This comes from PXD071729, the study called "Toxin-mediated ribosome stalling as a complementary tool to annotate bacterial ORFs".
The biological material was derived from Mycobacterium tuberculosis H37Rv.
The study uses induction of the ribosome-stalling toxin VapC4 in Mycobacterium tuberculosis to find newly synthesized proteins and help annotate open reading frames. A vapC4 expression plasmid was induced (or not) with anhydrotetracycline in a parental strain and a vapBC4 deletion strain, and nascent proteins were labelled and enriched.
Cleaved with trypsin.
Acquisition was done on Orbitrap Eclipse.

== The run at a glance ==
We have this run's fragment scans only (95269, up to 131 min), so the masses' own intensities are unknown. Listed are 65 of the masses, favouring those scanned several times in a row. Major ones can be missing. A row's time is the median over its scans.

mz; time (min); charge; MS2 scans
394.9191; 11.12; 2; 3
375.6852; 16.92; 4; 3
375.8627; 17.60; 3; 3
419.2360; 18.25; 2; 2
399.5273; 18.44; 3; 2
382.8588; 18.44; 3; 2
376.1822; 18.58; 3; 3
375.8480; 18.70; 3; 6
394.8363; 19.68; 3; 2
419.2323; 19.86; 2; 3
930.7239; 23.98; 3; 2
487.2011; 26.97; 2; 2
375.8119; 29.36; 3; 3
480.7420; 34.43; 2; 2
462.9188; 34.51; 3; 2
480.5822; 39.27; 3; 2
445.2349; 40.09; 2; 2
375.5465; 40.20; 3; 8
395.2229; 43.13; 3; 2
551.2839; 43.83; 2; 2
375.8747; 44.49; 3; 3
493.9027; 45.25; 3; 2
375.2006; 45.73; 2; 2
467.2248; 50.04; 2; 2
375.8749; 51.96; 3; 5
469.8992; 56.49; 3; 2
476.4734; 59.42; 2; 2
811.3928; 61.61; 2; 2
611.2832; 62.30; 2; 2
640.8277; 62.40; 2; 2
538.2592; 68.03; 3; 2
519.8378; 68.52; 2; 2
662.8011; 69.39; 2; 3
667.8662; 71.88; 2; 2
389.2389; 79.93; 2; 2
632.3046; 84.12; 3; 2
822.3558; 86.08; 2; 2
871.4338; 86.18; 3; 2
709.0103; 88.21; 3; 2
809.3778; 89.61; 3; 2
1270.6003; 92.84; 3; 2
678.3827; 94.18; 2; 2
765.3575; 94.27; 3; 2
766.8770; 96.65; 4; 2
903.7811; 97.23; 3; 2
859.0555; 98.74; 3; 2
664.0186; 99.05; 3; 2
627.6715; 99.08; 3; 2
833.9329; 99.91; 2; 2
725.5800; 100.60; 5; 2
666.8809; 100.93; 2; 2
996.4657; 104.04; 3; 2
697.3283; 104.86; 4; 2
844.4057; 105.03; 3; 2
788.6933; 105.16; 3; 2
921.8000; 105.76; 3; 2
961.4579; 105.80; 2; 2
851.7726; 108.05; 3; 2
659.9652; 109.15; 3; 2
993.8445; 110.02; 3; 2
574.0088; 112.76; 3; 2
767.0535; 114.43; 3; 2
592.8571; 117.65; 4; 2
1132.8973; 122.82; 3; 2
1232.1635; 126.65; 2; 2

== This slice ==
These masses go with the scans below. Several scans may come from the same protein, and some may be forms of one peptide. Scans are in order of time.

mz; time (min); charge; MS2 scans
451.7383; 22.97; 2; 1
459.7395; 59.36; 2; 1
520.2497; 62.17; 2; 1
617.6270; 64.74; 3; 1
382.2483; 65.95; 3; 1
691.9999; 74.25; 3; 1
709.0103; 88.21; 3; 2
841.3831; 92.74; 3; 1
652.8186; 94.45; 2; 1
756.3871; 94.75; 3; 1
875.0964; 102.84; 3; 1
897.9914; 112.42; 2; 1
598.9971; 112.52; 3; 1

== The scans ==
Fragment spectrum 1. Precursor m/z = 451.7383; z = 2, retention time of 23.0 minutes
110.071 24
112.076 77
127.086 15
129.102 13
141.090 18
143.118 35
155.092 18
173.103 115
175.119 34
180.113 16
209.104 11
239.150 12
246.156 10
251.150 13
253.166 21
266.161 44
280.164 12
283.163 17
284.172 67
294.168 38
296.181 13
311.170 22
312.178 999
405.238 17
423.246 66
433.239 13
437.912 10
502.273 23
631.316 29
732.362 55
Explained peaks:
y1 +R	175.119
y2 +A	246.156
y4 +QQ	502.273
y5 +E	631.316
y6 +T	732.362
a2	143.118
Candidate: GLTEQQAR
Confidence: very likely, 90%
Other possibilities: none

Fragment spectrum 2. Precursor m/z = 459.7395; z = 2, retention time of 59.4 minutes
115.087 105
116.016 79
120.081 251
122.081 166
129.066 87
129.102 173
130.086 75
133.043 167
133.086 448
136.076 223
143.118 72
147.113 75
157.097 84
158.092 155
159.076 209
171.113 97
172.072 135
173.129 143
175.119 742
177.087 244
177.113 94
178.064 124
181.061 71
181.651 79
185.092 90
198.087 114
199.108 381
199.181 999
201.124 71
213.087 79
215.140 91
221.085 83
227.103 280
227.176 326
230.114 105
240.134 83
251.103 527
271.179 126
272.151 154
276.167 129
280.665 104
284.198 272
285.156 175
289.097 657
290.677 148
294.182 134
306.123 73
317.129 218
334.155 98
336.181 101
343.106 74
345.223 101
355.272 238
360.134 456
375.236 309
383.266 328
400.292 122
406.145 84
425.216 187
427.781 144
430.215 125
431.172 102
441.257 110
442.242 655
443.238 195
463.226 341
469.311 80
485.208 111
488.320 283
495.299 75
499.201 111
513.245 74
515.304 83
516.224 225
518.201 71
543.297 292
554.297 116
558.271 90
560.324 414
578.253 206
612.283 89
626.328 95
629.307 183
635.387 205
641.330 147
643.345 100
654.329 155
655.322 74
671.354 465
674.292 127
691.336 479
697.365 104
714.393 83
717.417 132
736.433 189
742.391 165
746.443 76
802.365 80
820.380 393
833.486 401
Explained peaks:
y2 +AS	177.087
b2 +LL	227.176
b3 +G	284.198
b4 +V	383.266
b5 +C[+57.0215]	543.297
b6 +Q	671.354
b7 +A	742.391
y2-H2O	159.076
y3-H2O	230.114
y5-H2O	518.201
y7-H2O	674.292
b6-NH3	654.329
a2	199.181
a4	355.272
a5	515.304
a7	714.393
imm(C(cam))	133.043
Candidate: LLGVC[+57.0215]QAAS
Confidence: near certain, 99%
Other possibilities: none

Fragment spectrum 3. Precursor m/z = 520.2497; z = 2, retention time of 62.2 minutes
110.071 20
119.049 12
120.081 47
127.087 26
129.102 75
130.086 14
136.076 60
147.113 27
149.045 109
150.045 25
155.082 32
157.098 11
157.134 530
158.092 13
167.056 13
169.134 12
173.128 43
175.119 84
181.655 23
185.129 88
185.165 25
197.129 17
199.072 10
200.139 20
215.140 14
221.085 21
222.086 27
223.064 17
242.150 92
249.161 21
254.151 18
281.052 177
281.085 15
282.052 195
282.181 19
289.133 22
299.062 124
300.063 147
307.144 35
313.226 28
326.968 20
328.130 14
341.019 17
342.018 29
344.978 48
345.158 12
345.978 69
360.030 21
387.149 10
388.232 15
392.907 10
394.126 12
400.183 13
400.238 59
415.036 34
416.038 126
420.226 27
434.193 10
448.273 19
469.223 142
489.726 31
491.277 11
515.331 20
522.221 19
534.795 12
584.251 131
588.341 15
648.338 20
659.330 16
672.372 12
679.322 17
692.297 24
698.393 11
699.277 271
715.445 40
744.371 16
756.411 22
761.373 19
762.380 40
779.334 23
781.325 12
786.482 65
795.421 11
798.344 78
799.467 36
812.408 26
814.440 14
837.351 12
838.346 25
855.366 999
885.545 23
Explained peaks:
y1 +R	175.119
y3 +YM	469.223
y4 +D	584.251
y5 +D	699.277
y6 +V	798.344
y7 +G	855.366
b2 +AI	185.129
b3 +G	242.150
y1-NH3	158.092
y2-NH3	289.133
y6-NH3	781.325
y7-H2O	837.351
y7-NH3	838.346
a2	157.134
int GV-CO	129.102
int GV	157.098
int GVDD	387.149
int DDY	394.126
imm(Y)	136.076
Candidate: AIGVDDYMR
Confidence: near certain, 99%
Other possibilities: none
Probably co-isolated: GPVATVLVQR (2+, m/z 520.32): b2 155.082, b3 254.151, y4 515.331, y6 715.445, y7 786.482

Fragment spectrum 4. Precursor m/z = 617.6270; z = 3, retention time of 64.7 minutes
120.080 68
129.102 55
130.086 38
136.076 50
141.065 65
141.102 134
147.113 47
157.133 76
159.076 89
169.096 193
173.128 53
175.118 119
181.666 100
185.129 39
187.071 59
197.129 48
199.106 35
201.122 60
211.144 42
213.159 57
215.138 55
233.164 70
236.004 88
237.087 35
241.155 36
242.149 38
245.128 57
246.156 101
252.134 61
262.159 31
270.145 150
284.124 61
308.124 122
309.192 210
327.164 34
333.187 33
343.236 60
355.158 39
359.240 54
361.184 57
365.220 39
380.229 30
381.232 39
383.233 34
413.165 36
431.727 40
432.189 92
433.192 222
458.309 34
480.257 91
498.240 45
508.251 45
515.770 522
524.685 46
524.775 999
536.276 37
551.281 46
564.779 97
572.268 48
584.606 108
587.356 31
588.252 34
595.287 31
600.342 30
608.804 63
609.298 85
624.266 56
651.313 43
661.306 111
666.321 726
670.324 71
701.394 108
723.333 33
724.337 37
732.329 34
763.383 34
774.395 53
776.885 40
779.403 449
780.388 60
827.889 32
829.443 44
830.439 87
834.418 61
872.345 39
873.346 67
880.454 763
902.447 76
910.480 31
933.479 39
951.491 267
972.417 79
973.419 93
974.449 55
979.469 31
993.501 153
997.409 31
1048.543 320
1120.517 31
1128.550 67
Explained peaks:
y1 +R	175.118
y2 +A	246.156
y3 +D	361.184
y4 +H	498.240
y5 +Y	661.306
y6 +I	774.395
y7 +Q	902.447
y9 +PE	1128.550
y9++	564.779
y11++ +PN	670.324
y14++ +ADE	827.889
y15+++ +P	584.606
b2 +VP	197.129
b6	609.298
b7 +N	723.333
imm(Y)	136.076
Candidate: VPADEPNPEQIYHDAR
Confidence: very likely, 90%
Other possibilities: none
Probably co-isolated: GEPATLGEFASR (2+, m/z 617.81): b2 187.071, b3 284.124, y3 333.187, y4 480.257, y6 666.321, y7 779.403, y8 880.454, y9 951.491, y10 1048.543

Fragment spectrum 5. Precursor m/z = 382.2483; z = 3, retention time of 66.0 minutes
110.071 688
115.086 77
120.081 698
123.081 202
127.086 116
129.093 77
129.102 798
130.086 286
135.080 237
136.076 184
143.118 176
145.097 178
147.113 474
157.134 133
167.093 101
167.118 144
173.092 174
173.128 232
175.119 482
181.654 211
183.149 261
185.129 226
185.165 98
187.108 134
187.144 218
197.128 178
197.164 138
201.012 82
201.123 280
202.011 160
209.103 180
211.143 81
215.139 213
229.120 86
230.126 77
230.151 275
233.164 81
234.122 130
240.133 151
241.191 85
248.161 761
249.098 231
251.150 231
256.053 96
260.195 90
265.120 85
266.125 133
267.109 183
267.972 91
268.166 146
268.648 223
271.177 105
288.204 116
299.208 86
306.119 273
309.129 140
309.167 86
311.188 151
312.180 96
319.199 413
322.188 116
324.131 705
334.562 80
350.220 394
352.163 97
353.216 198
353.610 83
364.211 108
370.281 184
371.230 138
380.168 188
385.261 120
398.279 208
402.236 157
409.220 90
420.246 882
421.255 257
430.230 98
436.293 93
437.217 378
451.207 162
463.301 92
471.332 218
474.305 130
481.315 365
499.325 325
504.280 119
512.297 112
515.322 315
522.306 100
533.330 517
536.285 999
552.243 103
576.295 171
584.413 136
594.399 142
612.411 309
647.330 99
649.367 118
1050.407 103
Explained peaks:
y1 +K	147.113
y2 +T	248.161
y3 +A	319.199
y4 +T	420.246
y5 +L	533.330
b3 +KLG	299.208
b4 +V	398.279
b5 +T	499.325
b6 +I	612.411
y1-H2O	129.102
y1-NH3	130.086
y2-H2O	230.151
y4-H2O	402.236
y5-H2O	515.322
b5-H2O	481.315
b6-H2O	594.399
a4	370.281
a5	471.332
a6	584.413
int LGVT	371.230
Candidate: KLGVTILTATK
Confidence: near certain, 99%
Other possibilities: none

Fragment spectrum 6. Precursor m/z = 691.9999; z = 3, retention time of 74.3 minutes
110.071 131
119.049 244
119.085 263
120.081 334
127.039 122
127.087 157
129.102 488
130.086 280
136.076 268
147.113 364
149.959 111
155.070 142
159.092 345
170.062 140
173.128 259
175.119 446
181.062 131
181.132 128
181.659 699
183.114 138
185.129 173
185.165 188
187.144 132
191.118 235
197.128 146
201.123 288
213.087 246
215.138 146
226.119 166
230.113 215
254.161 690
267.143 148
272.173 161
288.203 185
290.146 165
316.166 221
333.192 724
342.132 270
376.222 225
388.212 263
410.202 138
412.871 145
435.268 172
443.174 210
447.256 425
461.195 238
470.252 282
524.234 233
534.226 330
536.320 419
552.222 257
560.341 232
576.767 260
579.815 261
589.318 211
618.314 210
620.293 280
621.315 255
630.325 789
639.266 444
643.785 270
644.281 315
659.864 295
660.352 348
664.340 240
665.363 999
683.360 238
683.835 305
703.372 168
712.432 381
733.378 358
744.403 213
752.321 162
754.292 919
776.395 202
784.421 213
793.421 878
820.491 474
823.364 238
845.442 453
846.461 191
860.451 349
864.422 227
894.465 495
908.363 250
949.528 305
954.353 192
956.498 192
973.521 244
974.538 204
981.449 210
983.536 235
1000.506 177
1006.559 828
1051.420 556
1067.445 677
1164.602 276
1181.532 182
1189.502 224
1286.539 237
Explained peaks:
y1 +R	175.119
y2 +I	288.203
y3 +F	435.268
y4 +T	536.320
y5 +E	665.363
y6 +Q	793.421
y7 +T	894.465
b2 +LS	201.123
b7	752.321
b8 +A	823.364
b10 +ED	1067.445
b10++	534.226
y6-NH3	776.395
y6-H2O++	388.212
b2-H2O	183.114
a2	173.128
imm(H)	110.071
imm(F)	120.081
Candidate: LSGNQHDAEDLTQETFIR
Confidence: near certain, 99%
Other possibilities: none

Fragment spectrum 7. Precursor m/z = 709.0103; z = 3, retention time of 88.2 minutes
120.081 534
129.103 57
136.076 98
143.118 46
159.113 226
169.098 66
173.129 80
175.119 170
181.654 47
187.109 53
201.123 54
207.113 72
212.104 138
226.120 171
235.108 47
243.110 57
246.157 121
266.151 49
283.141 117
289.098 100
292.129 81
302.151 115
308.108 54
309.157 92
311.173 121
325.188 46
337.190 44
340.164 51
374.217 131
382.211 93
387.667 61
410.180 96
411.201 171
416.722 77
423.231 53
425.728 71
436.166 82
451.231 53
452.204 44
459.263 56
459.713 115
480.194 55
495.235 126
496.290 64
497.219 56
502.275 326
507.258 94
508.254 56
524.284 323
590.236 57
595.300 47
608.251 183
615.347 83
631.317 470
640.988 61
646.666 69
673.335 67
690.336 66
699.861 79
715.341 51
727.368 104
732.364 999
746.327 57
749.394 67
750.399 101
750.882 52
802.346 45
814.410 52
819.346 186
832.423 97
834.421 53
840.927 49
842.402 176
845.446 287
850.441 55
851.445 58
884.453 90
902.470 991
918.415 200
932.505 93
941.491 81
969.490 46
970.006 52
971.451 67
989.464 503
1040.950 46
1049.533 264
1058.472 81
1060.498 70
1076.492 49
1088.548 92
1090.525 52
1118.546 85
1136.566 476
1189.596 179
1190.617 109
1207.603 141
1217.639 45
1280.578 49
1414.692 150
Compared with scan 1, the neutral mass is about 1222.55 Da heavier. Recurring here: scan 1's y1, y2, y4, y5 and y6.
Explained peaks:
y1 +R	175.119
y2 +A	246.157
y3 +Q	374.217
y4 +Q	502.275
y5 +E	631.317
y6 +T	732.364
y7 +L	845.446
y7++	423.231
y8 +G	902.470
y9 +F	1049.533
y10 +S	1136.566
y11 +A	1207.603
b4	480.194
b5 +Q	608.251
b7 +PN	819.346
b8 +V	918.415
b9 +A	989.464
b10 +S	1076.492
b12 +FG	1280.578
y6-NH3	715.341
y8-H2O	884.453
y10-H2O	1118.546
y11-H2O	1189.596
y11-H2O++	595.300
y14-NH3++	750.882
y15-H2O++	814.410
b3-H2O	302.151
b5-H2O	590.236
b9-H2O	971.451
b10-H2O	1058.472
int SF-CO	207.113
int PN	212.104
int QP	226.120
int SF	235.108
int C[+57.0215]Q	289.098
int SFG	292.129
int FC[+57.0215]	308.108
int PNV	311.173
int QPN	340.164
int PNVA	382.211
int FC[+57.0215]Q	436.166
imm(F)	120.081
Candidate: ATFC[+57.0215]QPNVASFGLTEQQAR
Confidence: near certain, 99%
Other possibilities: none

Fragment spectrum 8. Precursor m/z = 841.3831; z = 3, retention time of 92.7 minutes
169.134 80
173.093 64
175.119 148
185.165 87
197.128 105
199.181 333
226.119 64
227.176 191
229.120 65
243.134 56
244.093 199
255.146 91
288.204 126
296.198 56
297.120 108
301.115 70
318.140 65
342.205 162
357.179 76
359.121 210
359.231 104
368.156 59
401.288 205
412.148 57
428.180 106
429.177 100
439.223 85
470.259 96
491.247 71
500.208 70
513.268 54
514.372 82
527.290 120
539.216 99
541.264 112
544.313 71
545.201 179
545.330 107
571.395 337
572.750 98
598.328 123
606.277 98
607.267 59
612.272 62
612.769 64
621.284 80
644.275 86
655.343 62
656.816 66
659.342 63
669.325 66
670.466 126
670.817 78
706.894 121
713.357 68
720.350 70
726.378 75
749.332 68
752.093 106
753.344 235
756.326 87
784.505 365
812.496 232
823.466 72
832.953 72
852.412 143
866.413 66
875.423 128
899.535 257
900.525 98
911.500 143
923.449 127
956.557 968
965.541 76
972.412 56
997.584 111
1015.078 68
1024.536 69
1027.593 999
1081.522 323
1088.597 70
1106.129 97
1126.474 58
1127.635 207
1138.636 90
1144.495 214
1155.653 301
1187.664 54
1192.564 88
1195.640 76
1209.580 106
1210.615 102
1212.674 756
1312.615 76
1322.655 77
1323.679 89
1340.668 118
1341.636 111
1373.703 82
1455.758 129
Explained peaks:
y5	491.247
y6 +D	606.277
y7 +F	753.344
y8 +V	852.412
y9 +A	923.449
y11 +GT	1081.522
y11++	541.264
y12 +Q	1209.580
y13 +L	1322.655
y17++	875.423
b3 +DDQ	359.121
b4 +W	545.201
b5 +V	644.275
y17-H2O++	866.413
Candidate: DDQWVEPSDQLQGTAVFDATGDK
Confidence: very likely, 90%
Other possibilities: none
Probably co-isolated: LLDQGQAGDNVGLLLR (2+, m/z 841.47): y1 175.119, b2 227.176, y2 288.204, b3 342.205, y3 401.288, b4 470.259, y4 514.372, y5 571.395, b6 655.343, y6 670.466, b7 726.378, y7 784.505, y8 899.535, y9 956.557, y10 1027.593, y11 1155.653, y12 1212.674, y14 1455.758

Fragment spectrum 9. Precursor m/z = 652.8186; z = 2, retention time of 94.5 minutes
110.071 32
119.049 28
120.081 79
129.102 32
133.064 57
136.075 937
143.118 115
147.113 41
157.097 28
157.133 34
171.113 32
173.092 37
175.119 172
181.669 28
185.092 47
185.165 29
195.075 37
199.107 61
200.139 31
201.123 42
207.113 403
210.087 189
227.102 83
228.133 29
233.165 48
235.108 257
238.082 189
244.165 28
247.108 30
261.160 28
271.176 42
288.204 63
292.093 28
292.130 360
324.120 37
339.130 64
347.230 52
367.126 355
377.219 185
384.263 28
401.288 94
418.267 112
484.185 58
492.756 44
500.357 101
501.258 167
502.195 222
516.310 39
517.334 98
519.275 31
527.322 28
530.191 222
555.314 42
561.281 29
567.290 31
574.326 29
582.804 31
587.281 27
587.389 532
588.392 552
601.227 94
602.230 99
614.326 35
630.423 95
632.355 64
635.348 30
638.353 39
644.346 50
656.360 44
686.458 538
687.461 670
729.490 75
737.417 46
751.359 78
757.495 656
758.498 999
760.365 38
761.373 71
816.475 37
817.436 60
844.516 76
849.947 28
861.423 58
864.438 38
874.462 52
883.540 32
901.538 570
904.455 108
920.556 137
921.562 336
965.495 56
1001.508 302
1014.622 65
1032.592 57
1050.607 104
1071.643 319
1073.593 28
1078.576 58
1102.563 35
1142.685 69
Explained peaks:
y1 +R	175.119
y4 +ELV	516.310
y7 +SWD	904.455
y8 +P	1001.508
y8++	501.258
b2 +AT	173.092
Candidate: ATMPSWDELVR
Confidence: very likely, 85%
Other possibilities: none
Probably co-isolated: YAGIGDVIVATVK (2+, m/z 653.37): y1 147.113, b2 235.108, b3 292.130, y3 347.230, y4 418.267, y5 517.334, y6 630.423, y7 729.490, y8 844.516, y9 901.538, y10 1014.622, y11 1071.643, y12 1142.685

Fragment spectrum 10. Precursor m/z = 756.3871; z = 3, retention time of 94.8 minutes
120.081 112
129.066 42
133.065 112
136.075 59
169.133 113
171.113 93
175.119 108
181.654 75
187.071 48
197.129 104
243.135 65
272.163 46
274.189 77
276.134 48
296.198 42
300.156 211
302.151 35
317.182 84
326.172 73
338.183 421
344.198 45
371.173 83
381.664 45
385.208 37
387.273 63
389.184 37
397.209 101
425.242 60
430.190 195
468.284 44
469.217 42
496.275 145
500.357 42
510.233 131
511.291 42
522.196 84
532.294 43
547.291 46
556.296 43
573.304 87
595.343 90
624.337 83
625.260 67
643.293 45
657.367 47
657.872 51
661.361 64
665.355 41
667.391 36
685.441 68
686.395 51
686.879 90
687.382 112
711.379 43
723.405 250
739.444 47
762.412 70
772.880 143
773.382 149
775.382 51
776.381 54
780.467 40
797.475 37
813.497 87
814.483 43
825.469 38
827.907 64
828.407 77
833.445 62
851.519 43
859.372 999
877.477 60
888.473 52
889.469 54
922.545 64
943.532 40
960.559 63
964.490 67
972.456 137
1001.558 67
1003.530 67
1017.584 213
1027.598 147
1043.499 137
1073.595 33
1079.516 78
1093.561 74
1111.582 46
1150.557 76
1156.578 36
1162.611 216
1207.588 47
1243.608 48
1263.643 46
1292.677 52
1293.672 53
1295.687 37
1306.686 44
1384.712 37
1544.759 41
Explained peaks:
y1 +R	175.119
y2 +Y	338.183
y4 +GD	510.233
y5 +D	625.260
y6++ +H	381.664
y7 +P	859.372
y7++	430.190
y8 +I	972.456
y9 +A	1043.499
y10 +L	1156.578
y11 +S	1243.608
y14 +PGF	1544.759
y14++	772.880
b2 +VP	197.129
b3 +V	296.198
b4 +E	425.242
b5 +A	496.275
b6 +V	595.343
b7 +Q	723.405
b9 +PG	877.477
b11 +FS	1111.582
y15-H2O++	827.907
b11-H2O	1093.561
a2	169.133
a5	468.284
int AV	171.113
int SLA	272.163
int VEA	300.156
int PGF	302.151
int PVE	326.172
int PGFS	389.184
int PVEA	397.209
int PHDGD	522.196
int PGFSLA	573.304
int PVEAVQ	624.337
imm(F)	120.081
imm(Y)	136.075
y14++ 13C	773.382
y15-H2O++ 13C	828.407
Candidate: VPVEAVQPGFSLAIPHDGDYR
Confidence: near certain, 98%
Other possibilities: none
Probably co-isolated: AFGAYLIDQPLM[+15.9949]R (2+, m/z 755.89): b3 276.134, y4 532.294, y6 775.382, y11 1292.677

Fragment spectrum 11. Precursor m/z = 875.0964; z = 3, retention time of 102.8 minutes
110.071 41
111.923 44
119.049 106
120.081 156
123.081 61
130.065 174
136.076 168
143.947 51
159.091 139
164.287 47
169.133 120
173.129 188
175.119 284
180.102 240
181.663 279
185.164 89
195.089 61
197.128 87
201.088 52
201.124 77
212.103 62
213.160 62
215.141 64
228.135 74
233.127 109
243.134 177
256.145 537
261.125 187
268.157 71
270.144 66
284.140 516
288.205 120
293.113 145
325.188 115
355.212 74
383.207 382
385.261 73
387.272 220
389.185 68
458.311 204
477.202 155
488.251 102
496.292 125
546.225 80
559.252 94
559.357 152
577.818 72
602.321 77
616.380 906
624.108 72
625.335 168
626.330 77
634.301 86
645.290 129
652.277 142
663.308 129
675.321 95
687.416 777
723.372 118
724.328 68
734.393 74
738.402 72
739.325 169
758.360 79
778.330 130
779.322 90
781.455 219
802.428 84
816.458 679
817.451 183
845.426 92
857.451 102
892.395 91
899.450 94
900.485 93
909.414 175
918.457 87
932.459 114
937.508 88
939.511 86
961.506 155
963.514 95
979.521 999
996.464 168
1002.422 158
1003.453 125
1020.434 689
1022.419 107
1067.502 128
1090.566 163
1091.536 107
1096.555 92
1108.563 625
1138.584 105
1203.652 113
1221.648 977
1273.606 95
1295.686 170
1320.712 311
Explained peaks:
y1 +R	175.119
y2 +I	288.205
y3 +V	387.272
y4 +A	458.311
y5 +T	559.357
y6 +G	616.380
y7 +A	687.416
y8 +E	816.458
y9 +Y	979.521
y10 +E	1108.563
y11 +L	1221.648
y12 +V	1320.712
y14++ +PW	802.428
b2 +LM[+15.9949]	261.125
b4 +SE	477.202
b6 +SV	663.308
b7 +D	778.330
b10 +GGQ	1020.434
y9-H2O	961.506
y10-NH3	1091.536
y11-H2O++	602.321
y15-H2O++	857.451
b2-CH4SO	197.128
b5-H2O	546.225
b6-H2O	645.290
b10-H2O	1002.422
int VL-CO	185.164
int EA	201.088
int VL	213.160
int LE-CO	215.141
int LE	243.134
int PW-CO	256.145
int PW	284.140
int EY	293.113
int PWV	383.207
int PWVL	496.292
int PWVLE	625.335
imm(Y)	136.076
imm(W)	159.091
Candidate: LM[+15.9949]SESVDGGQPWVLEYEAGTAVIR
Confidence: near certain, 99%
Other possibilities: none

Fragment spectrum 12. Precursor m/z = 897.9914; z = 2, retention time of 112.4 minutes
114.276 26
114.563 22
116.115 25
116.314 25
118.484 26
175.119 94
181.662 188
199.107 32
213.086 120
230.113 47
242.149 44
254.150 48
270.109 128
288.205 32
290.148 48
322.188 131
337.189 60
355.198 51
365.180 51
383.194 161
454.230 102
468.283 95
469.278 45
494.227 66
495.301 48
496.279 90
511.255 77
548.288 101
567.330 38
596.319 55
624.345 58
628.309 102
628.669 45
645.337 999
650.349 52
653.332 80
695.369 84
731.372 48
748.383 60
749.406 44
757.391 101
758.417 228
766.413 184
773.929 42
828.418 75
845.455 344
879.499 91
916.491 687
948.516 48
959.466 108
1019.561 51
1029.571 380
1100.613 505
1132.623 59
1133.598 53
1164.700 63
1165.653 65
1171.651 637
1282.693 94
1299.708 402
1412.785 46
Explained peaks:
y1 +R	175.119
y2 +F	322.188
y4 +PE	548.288
y5 +P	645.337
y6 +L	758.417
y7 +S	845.455
y8 +A	916.491
y9 +L	1029.571
y10 +A	1100.613
y11 +A	1171.651
y12 +Q	1299.708
y12++	650.349
y13 +L	1412.785
b4	383.194
b5 +L	496.279
b6 +Q	624.345
b7 +A	695.369
b8 +A	766.413
b9 +L	879.499
y5-NH3	628.309
y7-NH3	828.418
y12-NH3	1282.693
b4-H2O	365.180
b11-H2O	1019.561
b12-H2O	1132.623
a4	355.198
a5	468.283
int PD	213.086
int LQ	242.149
int GPD	270.109
int PDLQ	454.230
Candidate: LGPDLQAALASLPPEFR
Confidence: near certain, 99%
Other possibilities: none

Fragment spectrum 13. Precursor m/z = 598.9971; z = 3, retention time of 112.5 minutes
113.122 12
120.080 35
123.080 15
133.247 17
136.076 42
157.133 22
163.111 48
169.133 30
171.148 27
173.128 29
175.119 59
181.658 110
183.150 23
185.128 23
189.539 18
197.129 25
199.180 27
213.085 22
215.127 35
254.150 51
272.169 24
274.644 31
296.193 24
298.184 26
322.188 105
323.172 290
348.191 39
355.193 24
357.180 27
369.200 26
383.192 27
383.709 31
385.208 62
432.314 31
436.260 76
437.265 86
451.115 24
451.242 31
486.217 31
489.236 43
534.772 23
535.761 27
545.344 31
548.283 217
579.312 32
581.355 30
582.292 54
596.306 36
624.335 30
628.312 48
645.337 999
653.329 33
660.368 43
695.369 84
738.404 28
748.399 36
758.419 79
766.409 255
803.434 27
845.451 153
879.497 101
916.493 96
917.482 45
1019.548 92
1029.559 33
Same neutral mass as scan 12, in a different charge state and at about the same time. Shared peaks include that scan's b9, y1, y2, y4, y5, y6, y7 and y8.
Explained peaks:
y1 +R	175.119
y2 +F	322.188
y4 +PE	548.283
y4++	274.644
y5 +P	645.337
y5++	323.172
y6 +L	758.419
y7 +S	845.451
y8 +A	916.493
b4	383.192
b6 +LQ	624.335
b7 +A	695.369
b8 +A	766.409
b9 +L	879.497
y5-NH3	628.312
b8-H2O	748.399
b11-H2O	1019.548
int AL-CO	157.133
int AL	185.128
int PD	213.085
int PDLQAA	596.306
imm(F)	120.080
Candidate: LGPDLQAALASLPPEFR
Confidence: near certain, 99%
Other possibilities: none

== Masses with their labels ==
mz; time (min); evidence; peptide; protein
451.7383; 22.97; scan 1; GLTEQQAR; lpdC
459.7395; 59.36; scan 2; LLGVC[+57.0215]QAAS; Uncharacterized protein (A0A066RVX7)
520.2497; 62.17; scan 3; AIGVDDYMR; lpdC
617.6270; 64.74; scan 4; VPADEPNPEQIYHDAR; sigE
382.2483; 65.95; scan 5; KLGVTILTATK; lpdC
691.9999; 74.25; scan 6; LSGNQHDAEDLTQETFIR; sigE
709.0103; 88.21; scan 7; ATFC[+57.0215]QPNVASFGLTEQQAR; lpdC
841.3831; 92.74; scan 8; DDQWVEPSDQLQGTAVFDATGDK; sigE
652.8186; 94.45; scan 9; ATMPSWDELVR; sigE
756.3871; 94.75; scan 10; VPVEAVQPGFSLAIPHDGDYR; Uncharacterized protein (A0A066RVX7)
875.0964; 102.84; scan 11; LM[+15.9949]SESVDGGQPWVLEYEAGTAVIR; Uncharacterized protein (A0A066RVX7)
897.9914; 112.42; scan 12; LGPDLQAALASLPPEFR; sigE
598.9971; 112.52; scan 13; LGPDLQAALASLPPEFR; sigE

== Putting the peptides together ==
- Scans 1, 3, 5 and 7: 4 peptides of Dihydrolipoyl dehydrogenase (lpdC, P9WHH9). These scans cover residues 224-234, 290-298 and 348-366 of its 464 residues.
- Scans 2, 10 and 11: 3 peptides of Uncharacterized protein (A4S10_01059, A0A066RVX7). These scans cover residues 10-30 and 51-83 of its 83 residues.
- Scans 4, 6, 8, 9, 12 and 13: 5 peptides of ECF RNA polymerase sigma factor SigE (sigE, P9WGG7). These scans cover residues 56-89, 102-119 and 166-198 of its 257 residues.